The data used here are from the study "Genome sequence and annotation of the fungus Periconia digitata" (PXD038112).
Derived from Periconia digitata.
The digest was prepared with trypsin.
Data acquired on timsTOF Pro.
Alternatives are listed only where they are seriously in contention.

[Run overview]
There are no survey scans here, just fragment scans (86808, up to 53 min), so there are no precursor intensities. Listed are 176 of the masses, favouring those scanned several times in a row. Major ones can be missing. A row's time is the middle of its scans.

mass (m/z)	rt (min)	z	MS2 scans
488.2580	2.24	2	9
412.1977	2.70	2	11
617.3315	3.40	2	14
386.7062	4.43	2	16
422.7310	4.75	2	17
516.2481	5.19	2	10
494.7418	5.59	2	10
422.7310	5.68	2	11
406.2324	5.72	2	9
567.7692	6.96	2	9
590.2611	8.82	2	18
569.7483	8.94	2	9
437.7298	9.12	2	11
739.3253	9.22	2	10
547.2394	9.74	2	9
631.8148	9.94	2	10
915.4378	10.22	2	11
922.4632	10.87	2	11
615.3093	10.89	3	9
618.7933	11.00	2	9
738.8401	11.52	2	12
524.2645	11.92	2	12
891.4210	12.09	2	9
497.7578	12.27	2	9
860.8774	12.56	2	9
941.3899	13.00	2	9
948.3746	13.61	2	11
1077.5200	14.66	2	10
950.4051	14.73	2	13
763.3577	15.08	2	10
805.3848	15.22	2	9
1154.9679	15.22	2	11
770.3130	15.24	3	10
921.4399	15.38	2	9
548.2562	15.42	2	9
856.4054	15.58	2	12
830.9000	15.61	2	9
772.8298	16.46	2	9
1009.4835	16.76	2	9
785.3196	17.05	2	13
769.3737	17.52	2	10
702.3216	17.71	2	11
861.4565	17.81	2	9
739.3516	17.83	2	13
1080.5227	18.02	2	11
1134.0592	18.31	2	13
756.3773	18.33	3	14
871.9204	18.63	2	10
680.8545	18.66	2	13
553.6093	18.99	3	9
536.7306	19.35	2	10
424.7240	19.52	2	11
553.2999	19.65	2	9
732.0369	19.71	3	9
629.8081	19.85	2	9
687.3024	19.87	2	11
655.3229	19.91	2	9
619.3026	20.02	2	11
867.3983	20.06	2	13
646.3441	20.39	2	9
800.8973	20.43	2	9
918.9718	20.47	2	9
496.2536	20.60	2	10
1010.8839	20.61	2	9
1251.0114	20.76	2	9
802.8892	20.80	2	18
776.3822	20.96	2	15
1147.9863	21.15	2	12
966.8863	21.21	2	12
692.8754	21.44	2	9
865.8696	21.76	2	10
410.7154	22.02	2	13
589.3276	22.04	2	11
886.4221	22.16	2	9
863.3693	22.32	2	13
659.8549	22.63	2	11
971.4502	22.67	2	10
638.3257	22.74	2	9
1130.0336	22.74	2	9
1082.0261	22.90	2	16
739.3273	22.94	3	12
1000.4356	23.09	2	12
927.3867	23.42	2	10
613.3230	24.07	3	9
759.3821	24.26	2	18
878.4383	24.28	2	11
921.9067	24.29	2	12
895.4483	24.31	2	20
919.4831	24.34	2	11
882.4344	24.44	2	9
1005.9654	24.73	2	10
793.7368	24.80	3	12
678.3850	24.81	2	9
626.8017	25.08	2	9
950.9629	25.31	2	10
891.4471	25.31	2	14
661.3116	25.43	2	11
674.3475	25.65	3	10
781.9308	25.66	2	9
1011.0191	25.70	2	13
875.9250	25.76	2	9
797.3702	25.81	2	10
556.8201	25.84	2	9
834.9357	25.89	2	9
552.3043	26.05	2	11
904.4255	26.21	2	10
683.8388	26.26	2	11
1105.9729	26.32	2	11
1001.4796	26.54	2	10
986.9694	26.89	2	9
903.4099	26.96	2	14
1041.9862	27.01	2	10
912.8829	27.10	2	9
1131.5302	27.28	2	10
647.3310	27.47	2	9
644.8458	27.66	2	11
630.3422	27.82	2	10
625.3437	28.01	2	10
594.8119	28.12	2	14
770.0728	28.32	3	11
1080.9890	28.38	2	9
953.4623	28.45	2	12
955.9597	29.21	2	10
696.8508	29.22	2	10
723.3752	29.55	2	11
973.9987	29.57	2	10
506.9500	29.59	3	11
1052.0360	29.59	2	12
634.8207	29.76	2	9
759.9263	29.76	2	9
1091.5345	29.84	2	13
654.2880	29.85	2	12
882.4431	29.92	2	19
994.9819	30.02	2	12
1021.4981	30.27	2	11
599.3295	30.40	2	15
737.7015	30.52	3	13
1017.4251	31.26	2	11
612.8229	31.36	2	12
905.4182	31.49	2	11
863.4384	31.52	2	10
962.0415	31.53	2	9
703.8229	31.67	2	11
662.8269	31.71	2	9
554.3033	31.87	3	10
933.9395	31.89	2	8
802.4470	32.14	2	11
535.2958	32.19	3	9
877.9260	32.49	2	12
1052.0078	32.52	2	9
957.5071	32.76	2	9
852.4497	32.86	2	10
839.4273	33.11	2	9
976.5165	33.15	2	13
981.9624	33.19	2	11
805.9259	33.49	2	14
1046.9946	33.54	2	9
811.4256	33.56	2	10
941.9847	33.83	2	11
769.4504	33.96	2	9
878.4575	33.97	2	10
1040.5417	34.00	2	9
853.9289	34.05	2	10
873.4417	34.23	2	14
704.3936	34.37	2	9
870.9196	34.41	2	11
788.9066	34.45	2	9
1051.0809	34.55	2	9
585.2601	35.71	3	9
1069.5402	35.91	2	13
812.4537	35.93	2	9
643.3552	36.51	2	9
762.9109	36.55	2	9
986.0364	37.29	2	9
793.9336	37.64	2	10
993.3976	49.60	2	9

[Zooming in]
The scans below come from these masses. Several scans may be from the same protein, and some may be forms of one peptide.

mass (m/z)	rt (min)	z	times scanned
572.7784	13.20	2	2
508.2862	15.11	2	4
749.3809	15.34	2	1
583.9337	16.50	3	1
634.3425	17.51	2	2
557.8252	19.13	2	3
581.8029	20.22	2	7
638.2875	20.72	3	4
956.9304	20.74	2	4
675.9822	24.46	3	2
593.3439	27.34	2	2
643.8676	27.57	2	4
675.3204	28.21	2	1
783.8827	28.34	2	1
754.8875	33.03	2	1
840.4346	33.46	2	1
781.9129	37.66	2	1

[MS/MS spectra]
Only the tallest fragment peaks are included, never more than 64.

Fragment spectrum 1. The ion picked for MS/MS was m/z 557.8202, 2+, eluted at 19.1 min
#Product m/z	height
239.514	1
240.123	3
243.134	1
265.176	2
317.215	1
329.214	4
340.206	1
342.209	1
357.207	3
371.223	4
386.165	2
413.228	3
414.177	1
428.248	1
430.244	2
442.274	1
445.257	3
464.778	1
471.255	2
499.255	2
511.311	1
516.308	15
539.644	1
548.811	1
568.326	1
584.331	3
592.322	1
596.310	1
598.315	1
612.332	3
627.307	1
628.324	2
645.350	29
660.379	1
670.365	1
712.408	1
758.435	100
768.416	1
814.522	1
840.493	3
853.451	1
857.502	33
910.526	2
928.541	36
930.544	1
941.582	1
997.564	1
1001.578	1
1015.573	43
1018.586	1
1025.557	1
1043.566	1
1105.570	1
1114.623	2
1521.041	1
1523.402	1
Labelled peaks: [(317.215, "y3"), (516.308, "y5"), (645.350, "y6"), (758.435, "y7"), (857.502, "y8"), (928.541, "y9"), (464.778, "y9 2+"), (1015.573, "y10"), (357.207, "b4"), (670.365, "b7"), (428.248, "y4-NH3"), (628.324, "y6-NH3"), (910.526, "y9-H2O"), (997.564, "y10-H2O"), (329.214, "a4"), (548.811, "prec-H2O 2+"), (243.134, "internal-IE"), (371.223, "internal-SAVI"), (386.165, "internal-EAQG")]
First choice: VSAVIEAQGIK - 99%
Protein: Septin-type G domain-containing protein (PDIGIT_LOCUS3028, A0A9W4U7V6)

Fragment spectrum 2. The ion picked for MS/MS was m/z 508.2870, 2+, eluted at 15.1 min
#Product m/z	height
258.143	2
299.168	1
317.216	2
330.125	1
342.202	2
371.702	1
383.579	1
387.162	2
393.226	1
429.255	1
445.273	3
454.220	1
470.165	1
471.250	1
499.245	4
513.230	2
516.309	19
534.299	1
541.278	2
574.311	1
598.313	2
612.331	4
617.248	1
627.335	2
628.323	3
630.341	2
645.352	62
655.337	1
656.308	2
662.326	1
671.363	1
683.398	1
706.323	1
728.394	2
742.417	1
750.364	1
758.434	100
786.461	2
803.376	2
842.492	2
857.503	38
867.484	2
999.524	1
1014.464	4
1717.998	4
Against scan 1, this peptide measures about 99.07 Da lighter. Shared peaks include scan 1's y3, y5, y6, y7 and y8. Moved by the same mass: scan 1's b4 to 258.143 (b3 here).
Labelled peaks: [(317.216, "y3"), (445.273, "y4"), (516.309, "y5"), (645.352, "y6"), (758.434, "y7"), (857.503, "y8"), (429.255, "y8 2+"), (258.143, "b3"), (627.335, "y6-H2O"), (628.323, "y6-NH3"), (299.168, "internal-QGI"), (342.202, "internal-VIE")]
First choice: SAVIEAQGIK - 99%
Protein: Septin-type G domain-containing protein (PDIGIT_LOCUS3028, A0A9W4U7V6)

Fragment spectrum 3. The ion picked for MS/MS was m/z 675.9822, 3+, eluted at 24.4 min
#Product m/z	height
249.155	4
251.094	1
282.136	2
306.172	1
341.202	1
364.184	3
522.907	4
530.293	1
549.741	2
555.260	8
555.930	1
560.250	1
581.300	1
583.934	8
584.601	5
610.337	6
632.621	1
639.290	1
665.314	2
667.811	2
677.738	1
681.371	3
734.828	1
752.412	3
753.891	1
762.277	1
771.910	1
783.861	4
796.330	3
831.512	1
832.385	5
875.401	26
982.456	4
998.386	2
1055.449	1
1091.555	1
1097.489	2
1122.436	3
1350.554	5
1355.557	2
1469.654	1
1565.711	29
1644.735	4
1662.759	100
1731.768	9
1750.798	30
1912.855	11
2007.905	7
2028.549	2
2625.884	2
Labelled peaks: [(610.337, "y5"), (681.371, "y6"), (752.412, "y7"), (982.456, "y9"), (1097.489, "y10"), (1355.557, "y12"), (734.828, "y13 2+"), (1565.711, "y14"), (1662.759, "y15"), (875.401, "y16 2+"), (583.934, "y16 3+"), (1912.855, "y17"), (364.184, "b3"), (1644.735, "y15-H2O"), (1731.768, "y16-H2O"), (249.155, "a2")]
First choice: IYSPPLEEDDDAALNHAR - 99%
Protein: Septin-type G domain-containing protein (PDIGIT_LOCUS3028, A0A9W4U7V6)

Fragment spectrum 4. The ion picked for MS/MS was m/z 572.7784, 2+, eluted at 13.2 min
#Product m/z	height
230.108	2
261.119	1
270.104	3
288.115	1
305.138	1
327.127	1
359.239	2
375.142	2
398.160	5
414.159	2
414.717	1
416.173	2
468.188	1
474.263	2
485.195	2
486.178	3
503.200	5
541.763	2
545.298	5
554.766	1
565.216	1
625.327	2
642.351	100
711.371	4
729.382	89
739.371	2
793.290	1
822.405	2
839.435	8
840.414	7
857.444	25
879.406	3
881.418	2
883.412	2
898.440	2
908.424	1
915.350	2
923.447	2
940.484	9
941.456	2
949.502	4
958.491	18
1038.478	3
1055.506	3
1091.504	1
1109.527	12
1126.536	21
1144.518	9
Labelled peaks: [(359.239, "y3"), (474.263, "y4"), (545.298, "y5"), (642.351, "y6"), (729.382, "y7"), (857.444, "y8"), (958.491, "y9"), (288.115, "b3"), (416.173, "b4"), (503.200, "b5"), (625.327, "y6-NH3"), (711.371, "y7-H2O"), (839.435, "y8-H2O"), (840.414, "y8-NH3"), (940.484, "y9-H2O"), (941.456, "y9-NH3"), (1055.506, "y10-H2O"), (270.104, "b3-H2O"), (398.160, "b4-H2O"), (485.195, "b5-H2O"), (486.178, "b5-NH3")]
First choice: ADTQSPADLAR - 99%
Protein: Septin-type G domain-containing protein (PDIGIT_LOCUS3028, A0A9W4U7V6)

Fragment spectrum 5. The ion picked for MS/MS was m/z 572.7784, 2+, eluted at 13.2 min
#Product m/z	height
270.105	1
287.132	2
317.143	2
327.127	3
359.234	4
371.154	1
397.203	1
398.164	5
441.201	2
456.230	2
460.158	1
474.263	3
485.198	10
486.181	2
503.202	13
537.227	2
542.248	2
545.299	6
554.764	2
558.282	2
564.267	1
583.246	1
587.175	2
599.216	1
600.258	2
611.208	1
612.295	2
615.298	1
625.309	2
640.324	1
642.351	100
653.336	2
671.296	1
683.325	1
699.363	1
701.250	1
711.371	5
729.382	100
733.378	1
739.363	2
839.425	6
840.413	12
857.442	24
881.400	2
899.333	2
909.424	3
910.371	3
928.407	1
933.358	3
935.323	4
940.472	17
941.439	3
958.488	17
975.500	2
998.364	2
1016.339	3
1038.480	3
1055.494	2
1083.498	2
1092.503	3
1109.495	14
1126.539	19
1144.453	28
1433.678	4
The same precursor as scan 4 and at about the same time. The peaks in common include scan 4's b5, y3, y4, y5, y6, y7, y8 and y9.
Labelled peaks: [(359.234, "y3"), (474.263, "y4"), (545.299, "y5"), (642.351, "y6"), (729.382, "y7"), (857.442, "y8"), (958.488, "y9"), (503.202, "b5"), (600.258, "b6"), (671.296, "b7"), (711.371, "y7-H2O"), (839.425, "y8-H2O"), (840.413, "y8-NH3"), (940.472, "y9-H2O"), (1055.494, "y10-H2O"), (270.105, "b3-H2O"), (398.164, "b4-H2O"), (485.198, "b5-H2O"), (486.181, "b5-NH3"), (881.400, "b9-H2O"), (564.267, "prec-NH3 2+"), (317.143, "internal-TQS"), (371.154, "internal-SPAD"), (397.203, "internal-PADL")]
First choice: ADTQSPADLAR - 99%
Protein: Septin-type G domain-containing protein (PDIGIT_LOCUS3028, A0A9W4U7V6)

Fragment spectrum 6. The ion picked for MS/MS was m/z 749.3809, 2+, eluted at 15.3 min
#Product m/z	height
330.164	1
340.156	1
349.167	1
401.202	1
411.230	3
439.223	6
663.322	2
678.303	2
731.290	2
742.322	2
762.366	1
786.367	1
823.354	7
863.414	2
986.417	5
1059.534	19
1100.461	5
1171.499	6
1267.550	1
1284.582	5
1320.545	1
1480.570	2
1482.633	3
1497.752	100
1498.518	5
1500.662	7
Labelled peaks: [(762.366, "y7"), (863.414, "y8"), (1059.534, "y10"), (340.156, "b5"), (439.223, "b6"), (411.230, "a6"), (1497.752, "prec")]
First choice: PGGGAVPVTGTTDVNR - 90%
Protein: Major facilitator superfamily (MFS) profile domain-containing protein (PDIGIT_LOCUS12021, A0A9W4XSC8)

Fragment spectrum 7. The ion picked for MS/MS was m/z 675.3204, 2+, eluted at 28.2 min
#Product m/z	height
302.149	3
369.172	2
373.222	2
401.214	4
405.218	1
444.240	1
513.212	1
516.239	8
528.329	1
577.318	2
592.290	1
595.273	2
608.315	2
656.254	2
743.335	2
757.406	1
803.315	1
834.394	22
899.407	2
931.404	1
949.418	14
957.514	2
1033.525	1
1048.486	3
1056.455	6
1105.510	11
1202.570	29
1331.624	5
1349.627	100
Labelled peaks: [(369.172, "y6 2+"), (834.394, "y7"), (949.418, "y8"), (1048.486, "y9"), (1105.510, "y10"), (1202.570, "y11"), (302.149, "b3"), (401.214, "b4"), (516.239, "b5"), (1056.455, "b10"), (405.218, "y3-H2O"), (931.404, "y8-H2O"), (595.273, "b6-H2O"), (373.222, "a4"), (1349.627, "prec")]
First choice: FPGVDPENAEFK - 99%
Protein: Major facilitator superfamily (MFS) profile domain-containing protein (PDIGIT_LOCUS12021, A0A9W4XSC8)

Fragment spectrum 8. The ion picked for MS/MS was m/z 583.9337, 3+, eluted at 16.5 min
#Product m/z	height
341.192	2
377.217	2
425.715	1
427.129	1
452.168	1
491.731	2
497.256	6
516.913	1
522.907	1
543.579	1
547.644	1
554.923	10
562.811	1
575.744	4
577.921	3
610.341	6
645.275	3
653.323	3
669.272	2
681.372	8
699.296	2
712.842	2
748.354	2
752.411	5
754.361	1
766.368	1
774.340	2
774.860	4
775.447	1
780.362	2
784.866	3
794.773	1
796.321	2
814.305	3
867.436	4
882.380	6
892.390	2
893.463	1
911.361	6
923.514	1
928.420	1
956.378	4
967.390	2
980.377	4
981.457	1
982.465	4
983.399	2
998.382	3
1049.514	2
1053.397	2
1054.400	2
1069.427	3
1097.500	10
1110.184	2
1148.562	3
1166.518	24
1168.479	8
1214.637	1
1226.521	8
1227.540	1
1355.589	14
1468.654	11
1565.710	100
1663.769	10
Against scan 3, this peptide measures about 276.15 Da lighter. Recurring here: scan 3's y5, y6, y7, y9, y10 and y14.
Labelled peaks: [(497.256, "y4"), (610.341, "y5"), (681.372, "y6"), (341.192, "y6 2+"), (752.411, "y7"), (867.436, "y8"), (982.465, "y9"), (491.731, "y9 2+"), (1097.500, "y10"), (1226.521, "y11"), (1355.589, "y12"), (1468.654, "y13"), (1565.710, "y14"), (554.923, "y15 3+"), (653.323, "b6"), (998.382, "b9"), (1069.427, "b10"), (425.715, "y8-NH3 2+"), (774.340, "y14-H2O 2+"), (774.860, "y14-NH3 2+"), (377.217, "b4-H2O"), (980.377, "b9-H2O")]
First choice: SPPLEEDDDAALNHAR - 99%
Protein: Septin-type G domain-containing protein (PDIGIT_LOCUS3028, A0A9W4U7V6)

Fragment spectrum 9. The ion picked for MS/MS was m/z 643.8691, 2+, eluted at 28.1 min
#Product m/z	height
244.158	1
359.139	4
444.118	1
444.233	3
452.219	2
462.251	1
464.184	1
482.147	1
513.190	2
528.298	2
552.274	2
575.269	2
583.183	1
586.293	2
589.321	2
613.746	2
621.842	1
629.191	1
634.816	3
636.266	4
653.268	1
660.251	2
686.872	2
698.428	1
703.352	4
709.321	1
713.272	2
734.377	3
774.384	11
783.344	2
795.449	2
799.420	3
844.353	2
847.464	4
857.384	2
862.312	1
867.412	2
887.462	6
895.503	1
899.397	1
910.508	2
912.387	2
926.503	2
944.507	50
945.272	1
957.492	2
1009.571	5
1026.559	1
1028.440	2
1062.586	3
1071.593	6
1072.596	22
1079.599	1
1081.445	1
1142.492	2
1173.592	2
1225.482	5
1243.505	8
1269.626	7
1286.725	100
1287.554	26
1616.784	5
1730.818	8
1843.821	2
Labelled peaks: [(734.377, "y6"), (847.464, "y7"), (944.507, "y8"), (1072.596, "y9"), (910.508, "b8"), (1009.571, "b9"), (926.503, "y8-H2O"), (528.298, "y9-NH3 2+"), (1286.725, "prec")]
First choice: TLKPLDIEVMK - 99%
Protein: Septin-type G domain-containing protein (PDIGIT_LOCUS3028, A0A9W4U7V6)

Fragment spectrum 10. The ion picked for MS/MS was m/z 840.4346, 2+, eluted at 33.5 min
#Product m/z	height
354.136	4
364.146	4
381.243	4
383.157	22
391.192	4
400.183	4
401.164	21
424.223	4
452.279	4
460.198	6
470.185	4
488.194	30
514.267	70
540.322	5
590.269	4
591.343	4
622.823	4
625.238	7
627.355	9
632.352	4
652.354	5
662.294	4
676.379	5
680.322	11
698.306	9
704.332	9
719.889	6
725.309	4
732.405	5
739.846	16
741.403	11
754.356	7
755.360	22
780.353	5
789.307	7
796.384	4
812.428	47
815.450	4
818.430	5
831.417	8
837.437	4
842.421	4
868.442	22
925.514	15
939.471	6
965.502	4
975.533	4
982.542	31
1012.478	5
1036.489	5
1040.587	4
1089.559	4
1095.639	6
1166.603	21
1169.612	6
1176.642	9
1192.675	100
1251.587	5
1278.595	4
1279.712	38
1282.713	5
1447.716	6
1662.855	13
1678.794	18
Labelled peaks: [(514.267, "y4"), (627.355, "y5"), (741.403, "y6"), (812.428, "y7"), (925.514, "y8"), (982.542, "y9"), (1095.639, "y10"), (1192.675, "y11"), (1279.712, "y12"), (401.164, "b4"), (488.194, "b5"), (755.360, "b8"), (868.442, "b9"), (939.471, "b10"), (1166.603, "b12"), (965.502, "y9-NH3"), (383.157, "b4-H2O"), (470.185, "b5-H2O"), (680.322, "b7-H2O"), (1036.489, "b11-NH3")]
First choice: (ac)-AESASPIGIANLPNQR - 99%
Protein: Septin-type G domain-containing protein (PDIGIT_LOCUS3028, A0A9W4U7V6)

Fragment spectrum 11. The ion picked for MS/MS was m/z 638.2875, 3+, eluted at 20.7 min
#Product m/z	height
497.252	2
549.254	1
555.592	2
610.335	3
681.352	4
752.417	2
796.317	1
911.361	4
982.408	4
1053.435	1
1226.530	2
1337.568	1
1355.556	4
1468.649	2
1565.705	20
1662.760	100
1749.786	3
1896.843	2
Relative to scan 3, the neutral mass is about 113.08 Da lighter. The peaks in common include that scan's y5, y7, y12, y14 and y15.
Labelled peaks: [(497.252, "y4"), (610.335, "y5"), (752.417, "y7"), (549.254, "y10 2+"), (1226.530, "y11"), (1355.556, "y12"), (1468.649, "y13"), (1565.705, "y14"), (1662.760, "y15"), (1749.786, "y16"), (1337.568, "y12-H2O")]
First choice: YSPPLEEDDDAALNHAR - 99%
Protein: Septin-type G domain-containing protein (PDIGIT_LOCUS3028, A0A9W4U7V6)

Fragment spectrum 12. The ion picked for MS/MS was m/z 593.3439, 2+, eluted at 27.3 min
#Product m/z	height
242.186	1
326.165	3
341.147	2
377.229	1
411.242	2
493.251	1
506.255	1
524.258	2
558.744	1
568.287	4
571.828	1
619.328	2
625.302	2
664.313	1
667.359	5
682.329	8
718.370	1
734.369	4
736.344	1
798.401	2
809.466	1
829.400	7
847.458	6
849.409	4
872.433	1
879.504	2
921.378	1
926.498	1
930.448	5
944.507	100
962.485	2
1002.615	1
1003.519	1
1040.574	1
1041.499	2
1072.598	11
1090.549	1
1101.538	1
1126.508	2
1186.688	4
Against scan 9, the neutral mass is about 101.05 Da lighter. The peaks in common include that scan's y6, y7, y8 and y9. Moved by the same mass: that scan's b8 to 809.466 (b7 here).
Labelled peaks: [(377.229, "y3"), (506.255, "y4"), (734.369, "y6"), (847.458, "y7"), (944.507, "y8"), (1072.598, "y9"), (242.186, "b2"), (809.466, "b7"), (926.498, "y8-H2O"), (667.359, "internal-PLDIEV")]
First choice: LKPLDIEVMK - 99%
Protein: Septin-type G domain-containing protein (PDIGIT_LOCUS3028, A0A9W4U7V6)

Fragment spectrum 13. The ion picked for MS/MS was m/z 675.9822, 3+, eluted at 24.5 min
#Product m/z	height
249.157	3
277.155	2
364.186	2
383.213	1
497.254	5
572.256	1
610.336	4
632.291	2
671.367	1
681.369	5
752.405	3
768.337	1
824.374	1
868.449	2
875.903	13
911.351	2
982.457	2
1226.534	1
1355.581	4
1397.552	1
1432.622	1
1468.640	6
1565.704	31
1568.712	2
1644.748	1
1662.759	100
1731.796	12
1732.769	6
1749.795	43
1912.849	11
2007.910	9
The same precursor as scan 3 and at about the same time. Shared peaks include scan 3's y5, y6, y7, y9, y12, y14, y15 and y17.
Labelled peaks: [(383.213, "y3"), (497.254, "y4"), (610.336, "y5"), (681.369, "y6"), (752.405, "y7"), (982.457, "y9"), (1226.534, "y11"), (1355.581, "y12"), (1468.640, "y13"), (1565.704, "y14"), (1662.759, "y15"), (1749.795, "y16"), (1912.849, "y17"), (277.155, "b2"), (364.186, "b3"), (671.367, "b6"), (1644.748, "y15-H2O"), (1731.796, "y16-H2O"), (1732.769, "y16-NH3"), (249.157, "a2")]
First choice: IYSPPLEEDDDAALNHAR - 99%
Protein: Septin-type G domain-containing protein (PDIGIT_LOCUS3028, A0A9W4U7V6)

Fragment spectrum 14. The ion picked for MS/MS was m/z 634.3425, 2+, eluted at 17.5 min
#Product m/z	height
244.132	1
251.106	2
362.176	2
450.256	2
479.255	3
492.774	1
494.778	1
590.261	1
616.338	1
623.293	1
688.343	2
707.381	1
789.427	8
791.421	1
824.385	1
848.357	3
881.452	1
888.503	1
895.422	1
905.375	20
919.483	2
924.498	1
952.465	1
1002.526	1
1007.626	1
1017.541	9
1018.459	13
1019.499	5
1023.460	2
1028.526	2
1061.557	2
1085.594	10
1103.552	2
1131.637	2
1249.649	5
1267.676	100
Labelled peaks: [(450.256, "y4"), (789.427, "y7"), (888.503, "y8"), (1017.541, "y9"), (479.255, "b4"), (919.483, "b8"), (362.176, "b3-H2O"), (1002.526, "b9-H2O"), (1103.552, "b10-H2O"), (1267.676, "prec")]
First choice: HIEVPIETTTK - 90%
Protein: Major facilitator superfamily (MFS) profile domain-containing protein (PDIGIT_LOCUS12021, A0A9W4XSC8)

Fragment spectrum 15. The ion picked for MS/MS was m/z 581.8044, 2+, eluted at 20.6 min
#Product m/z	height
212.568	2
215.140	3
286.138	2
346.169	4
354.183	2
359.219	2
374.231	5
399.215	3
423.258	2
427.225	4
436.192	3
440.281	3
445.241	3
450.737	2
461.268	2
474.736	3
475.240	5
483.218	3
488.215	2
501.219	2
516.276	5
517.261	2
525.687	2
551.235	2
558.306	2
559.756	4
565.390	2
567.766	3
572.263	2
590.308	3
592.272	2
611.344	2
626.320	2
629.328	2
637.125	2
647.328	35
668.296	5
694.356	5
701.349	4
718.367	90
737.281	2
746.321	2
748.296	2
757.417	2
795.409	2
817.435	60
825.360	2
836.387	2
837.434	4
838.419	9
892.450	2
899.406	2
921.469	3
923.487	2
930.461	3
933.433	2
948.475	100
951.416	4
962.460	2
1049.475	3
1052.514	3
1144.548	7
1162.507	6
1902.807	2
Labelled peaks: [(374.231, "y4"), (461.268, "y5"), (590.308, "y6"), (647.328, "y7"), (718.367, "y8"), (817.435, "y9"), (948.475, "y10"), (474.736, "y10 2+"), (215.140, "b2"), (445.241, "b4"), (516.276, "b5"), (629.328, "y7-H2O"), (701.349, "y8-NH3"), (930.461, "y10-H2O")]
First choice: TIMVAGESGLGK - 99%
Protein: Septin-type G domain-containing protein (PDIGIT_LOCUS3028, A0A9W4U7V6)

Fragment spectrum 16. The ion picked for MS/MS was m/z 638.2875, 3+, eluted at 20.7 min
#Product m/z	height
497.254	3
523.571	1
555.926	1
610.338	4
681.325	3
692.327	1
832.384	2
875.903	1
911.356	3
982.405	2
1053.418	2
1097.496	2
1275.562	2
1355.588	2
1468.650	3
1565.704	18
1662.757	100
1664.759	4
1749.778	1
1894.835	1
The same precursor as scan 11 and at about the same time. Recurring here: that scan's y4, y5, y13, y14, y15 and y16.
Labelled peaks: [(497.254, "y4"), (610.338, "y5"), (1097.496, "y10"), (1355.588, "y12"), (1468.650, "y13"), (1565.704, "y14"), (1662.757, "y15"), (1749.778, "y16")]
First choice: YSPPLEEDDDAALNHAR - 99%
Protein: Septin-type G domain-containing protein (PDIGIT_LOCUS3028, A0A9W4U7V6)

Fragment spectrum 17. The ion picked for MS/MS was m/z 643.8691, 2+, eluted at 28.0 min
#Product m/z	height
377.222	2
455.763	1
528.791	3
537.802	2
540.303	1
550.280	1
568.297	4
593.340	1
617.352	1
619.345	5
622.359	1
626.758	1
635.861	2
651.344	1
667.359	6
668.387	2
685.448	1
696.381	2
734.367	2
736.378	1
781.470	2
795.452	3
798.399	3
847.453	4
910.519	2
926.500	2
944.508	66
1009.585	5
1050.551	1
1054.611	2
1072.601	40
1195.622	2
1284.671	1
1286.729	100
Same precursor as scan 9 and at about the same time. The peaks in common include scan 9's b8, b9, y6, y7, y8 and y9.
Labelled peaks: [(377.222, "y3"), (619.345, "y5"), (734.367, "y6"), (847.453, "y7"), (944.508, "y8"), (1072.601, "y9"), (593.340, "y10 2+"), (668.387, "b6"), (781.470, "b7"), (910.519, "b8"), (455.763, "b8 2+"), (1009.585, "b9"), (926.500, "y8-H2O"), (1286.729, "prec"), (568.297, "internal-PLDIE"), (667.359, "internal-PLDIEV")]
First choice: TLKPLDIEVMK - 99%
Protein: Septin-type G domain-containing protein (PDIGIT_LOCUS3028, A0A9W4U7V6)

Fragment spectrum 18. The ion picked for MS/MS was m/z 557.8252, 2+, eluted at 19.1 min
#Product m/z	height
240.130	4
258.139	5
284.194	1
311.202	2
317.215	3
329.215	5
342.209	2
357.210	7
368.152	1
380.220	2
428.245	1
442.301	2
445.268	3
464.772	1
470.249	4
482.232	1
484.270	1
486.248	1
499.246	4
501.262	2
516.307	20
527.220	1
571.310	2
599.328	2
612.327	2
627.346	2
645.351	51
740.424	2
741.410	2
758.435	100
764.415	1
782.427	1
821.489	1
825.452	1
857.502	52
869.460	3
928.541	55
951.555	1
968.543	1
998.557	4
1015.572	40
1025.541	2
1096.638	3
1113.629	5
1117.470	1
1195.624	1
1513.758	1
The same precursor as scan 1 and at about the same time. Recurring here: scan 1's y3, y5, y6, y7, y8, y9, y9 2+ and y10.
Labelled peaks: [(317.215, "y3"), (445.268, "y4"), (516.307, "y5"), (645.351, "y6"), (758.435, "y7"), (857.502, "y8"), (928.541, "y9"), (464.772, "y9 2+"), (1015.572, "y10"), (258.139, "b3"), (357.210, "b4"), (599.328, "b6"), (968.543, "b10"), (428.245, "y4-NH3"), (627.346, "y6-H2O"), (740.424, "y7-H2O"), (741.410, "y7-NH3"), (998.557, "y10-NH3"), (240.130, "b3-H2O"), (329.215, "a4"), (284.194, "internal-AVI")]
First choice: VSAVIEAQGIK - 99%
Protein: Septin-type G domain-containing protein (PDIGIT_LOCUS3028, A0A9W4U7V6)

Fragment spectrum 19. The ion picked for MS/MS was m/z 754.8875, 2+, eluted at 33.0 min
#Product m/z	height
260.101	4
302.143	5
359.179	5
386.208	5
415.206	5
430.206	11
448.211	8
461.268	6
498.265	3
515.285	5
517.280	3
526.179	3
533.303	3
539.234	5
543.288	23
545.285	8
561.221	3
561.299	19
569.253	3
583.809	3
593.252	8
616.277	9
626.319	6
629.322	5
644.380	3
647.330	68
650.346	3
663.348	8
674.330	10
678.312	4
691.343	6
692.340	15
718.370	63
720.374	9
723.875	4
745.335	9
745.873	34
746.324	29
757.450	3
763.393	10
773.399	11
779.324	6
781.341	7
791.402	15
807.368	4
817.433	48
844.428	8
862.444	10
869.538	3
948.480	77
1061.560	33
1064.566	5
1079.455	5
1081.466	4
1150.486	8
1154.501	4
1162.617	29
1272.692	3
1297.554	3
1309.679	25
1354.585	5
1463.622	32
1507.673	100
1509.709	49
Compared with scan 15, this peptide measures about 346.17 Da heavier. Recurring here: that scan's y5, y7, y8, y9 and y10. Shifted by that mass: that scan's b2 to 561.299 (b6 here), b4 to 791.402 (b8 here), b5 to 862.444 (b9 here).
Labelled peaks: [(461.268, "y5"), (647.330, "y7"), (718.370, "y8"), (817.433, "y9"), (948.480, "y10"), (1061.560, "y11"), (1162.617, "y12"), (1309.679, "y13"), (448.211, "b5"), (561.299, "b6"), (692.340, "b7"), (791.402, "b8"), (862.444, "b9"), (629.322, "y7-H2O"), (430.206, "b5-H2O"), (543.288, "b6-H2O"), (674.330, "b7-H2O"), (773.399, "b8-H2O"), (844.428, "b9-H2O"), (533.303, "a6"), (745.873, "prec-H2O 2+")]
First choice: GAAFTIMVAGESGLGK - 99%
Protein: Septin-type G domain-containing protein (PDIGIT_LOCUS3028, A0A9W4U7V6)

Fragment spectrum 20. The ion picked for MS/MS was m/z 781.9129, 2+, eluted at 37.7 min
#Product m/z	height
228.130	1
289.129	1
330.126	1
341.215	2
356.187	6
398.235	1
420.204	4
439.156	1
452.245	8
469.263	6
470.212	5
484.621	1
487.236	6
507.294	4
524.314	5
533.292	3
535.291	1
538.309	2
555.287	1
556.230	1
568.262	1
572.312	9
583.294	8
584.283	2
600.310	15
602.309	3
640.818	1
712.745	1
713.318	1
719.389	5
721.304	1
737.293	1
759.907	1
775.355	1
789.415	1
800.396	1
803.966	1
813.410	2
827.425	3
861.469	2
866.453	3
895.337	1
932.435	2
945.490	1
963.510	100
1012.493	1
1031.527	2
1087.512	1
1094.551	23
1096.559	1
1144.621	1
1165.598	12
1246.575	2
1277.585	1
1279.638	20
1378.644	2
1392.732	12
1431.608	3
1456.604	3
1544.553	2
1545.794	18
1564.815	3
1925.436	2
Labelled peaks: [(420.204, "y4"), (533.292, "y5"), (719.389, "y7"), (866.453, "y8"), (963.510, "y9"), (1094.551, "y10"), (1165.598, "y11"), (583.294, "y11 2+"), (1279.638, "y12"), (1392.732, "y13"), (398.235, "b4"), (600.310, "b6"), (945.490, "y9-H2O"), (452.245, "b5-NH3"), (827.425, "b8-NH3"), (341.215, "internal-LIN")]
First choice: GLINAMPFSVIGSEK - 99%
Protein: Septin-type G domain-containing protein (PDIGIT_LOCUS3028, A0A9W4U7V6)

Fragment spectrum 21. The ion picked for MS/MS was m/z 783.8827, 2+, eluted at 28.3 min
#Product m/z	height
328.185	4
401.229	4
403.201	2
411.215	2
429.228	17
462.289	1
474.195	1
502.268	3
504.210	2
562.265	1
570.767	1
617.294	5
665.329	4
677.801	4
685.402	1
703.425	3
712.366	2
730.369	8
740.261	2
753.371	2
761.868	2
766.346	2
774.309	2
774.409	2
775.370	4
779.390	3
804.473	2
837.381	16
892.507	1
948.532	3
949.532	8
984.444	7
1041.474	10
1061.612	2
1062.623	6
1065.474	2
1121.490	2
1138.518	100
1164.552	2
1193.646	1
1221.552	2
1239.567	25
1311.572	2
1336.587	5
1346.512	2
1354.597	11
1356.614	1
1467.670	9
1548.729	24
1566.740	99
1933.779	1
Labelled peaks: [(403.201, "y3"), (502.268, "y4"), (665.329, "y5"), (837.381, "y7"), (984.444, "y8"), (1041.474, "y9"), (1138.518, "y10"), (1239.567, "y11"), (1354.597, "y12"), (677.801, "y12 2+"), (1467.670, "y13"), (328.185, "b3"), (429.228, "b4"), (730.369, "b7"), (1065.474, "b10"), (1164.552, "b11"), (1121.490, "y10-NH3"), (1221.552, "y11-H2O"), (1336.587, "y12-H2O"), (411.215, "b4-H2O"), (712.366, "b7-H2O"), (775.370, "prec-NH3 2+"), (1566.740, "prec"), (474.195, "internal-PGFGD")]
First choice: VIDTPGFGDYVNNR - 99%
Protein: Septin-type G domain-containing protein (PDIGIT_LOCUS3028, A0A9W4U7V6)

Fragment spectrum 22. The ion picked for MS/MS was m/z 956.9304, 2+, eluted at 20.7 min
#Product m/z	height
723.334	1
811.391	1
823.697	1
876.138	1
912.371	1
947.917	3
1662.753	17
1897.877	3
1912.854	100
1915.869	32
Labelled peaks: [(1662.753, "y15"), (947.917, "prec-H2O 2+")]
First choice: YSPPLEEDDDAALNHAR - 35%
Protein: Septin-type G domain-containing protein (PDIGIT_LOCUS3028, A0A9W4U7V6), if the peptide is right

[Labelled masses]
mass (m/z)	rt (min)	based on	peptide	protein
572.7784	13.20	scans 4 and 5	ADTQSPADLAR	Septin-type G domain-containing protein (A0A9W4U7V6)
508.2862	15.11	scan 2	SAVIEAQGIK	Septin-type G domain-containing protein (A0A9W4U7V6)
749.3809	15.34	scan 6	PGGGAVPVTGTTDVNR	Major facilitator superfamily (MFS) profile domain-containing protein (A0A9W4XSC8)
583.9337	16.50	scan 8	SPPLEEDDDAALNHAR	Septin-type G domain-containing protein (A0A9W4U7V6)
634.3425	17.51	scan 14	HIEVPIETTTK	Major facilitator superfamily (MFS) profile domain-containing protein (A0A9W4XSC8)
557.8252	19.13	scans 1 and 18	VSAVIEAQGIK	Septin-type G domain-containing protein (A0A9W4U7V6)
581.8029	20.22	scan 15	TIMVAGESGLGK	Septin-type G domain-containing protein (A0A9W4U7V6)
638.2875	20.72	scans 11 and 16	YSPPLEEDDDAALNHAR	Septin-type G domain-containing protein (A0A9W4U7V6)
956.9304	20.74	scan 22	YSPPLEEDDDAALNHAR (only a guess)	Septin-type G domain-containing protein (A0A9W4U7V6), if the peptide is right
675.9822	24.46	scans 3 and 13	IYSPPLEEDDDAALNHAR	Septin-type G domain-containing protein (A0A9W4U7V6)
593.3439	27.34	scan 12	LKPLDIEVMK	Septin-type G domain-containing protein (A0A9W4U7V6)
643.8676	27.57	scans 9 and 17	TLKPLDIEVMK	Septin-type G domain-containing protein (A0A9W4U7V6)
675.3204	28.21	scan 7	FPGVDPENAEFK	Major facilitator superfamily (MFS) profile domain-containing protein (A0A9W4XSC8)
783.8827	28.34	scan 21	VIDTPGFGDYVNNR	Septin-type G domain-containing protein (A0A9W4U7V6)
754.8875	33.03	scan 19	GAAFTIMVAGESGLGK	Septin-type G domain-containing protein (A0A9W4U7V6)
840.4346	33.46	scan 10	(ac)-AESASPIGIANLPNQR	Septin-type G domain-containing protein (A0A9W4U7V6)
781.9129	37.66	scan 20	GLINAMPFSVIGSEK	Septin-type G domain-containing protein (A0A9W4U7V6)

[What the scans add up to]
- Scans 1, 2, 3, 4, 5, 8, 9, 10, 11, 12, 13, 15, 16, 17, 18, 19, 20 and 21: 13 peptides of Septin-type G domain-containing protein (PDIGIT_LOCUS3028, A0A9W4U7V6). These scans cover residues 2-17, 25-40, 90-103, 150-160, 175-185 and 190-233 of its 382 residues. Scan 22 may belong here too.
- Scans 6, 7 and 14: 3 peptides of Major facilitator superfamily (MFS) profile domain-containing protein (PDIGIT_LOCUS12021, A0A9W4XSC8). These scans cover residues 2-17, 70-81 and 545-555 of its 560 residues.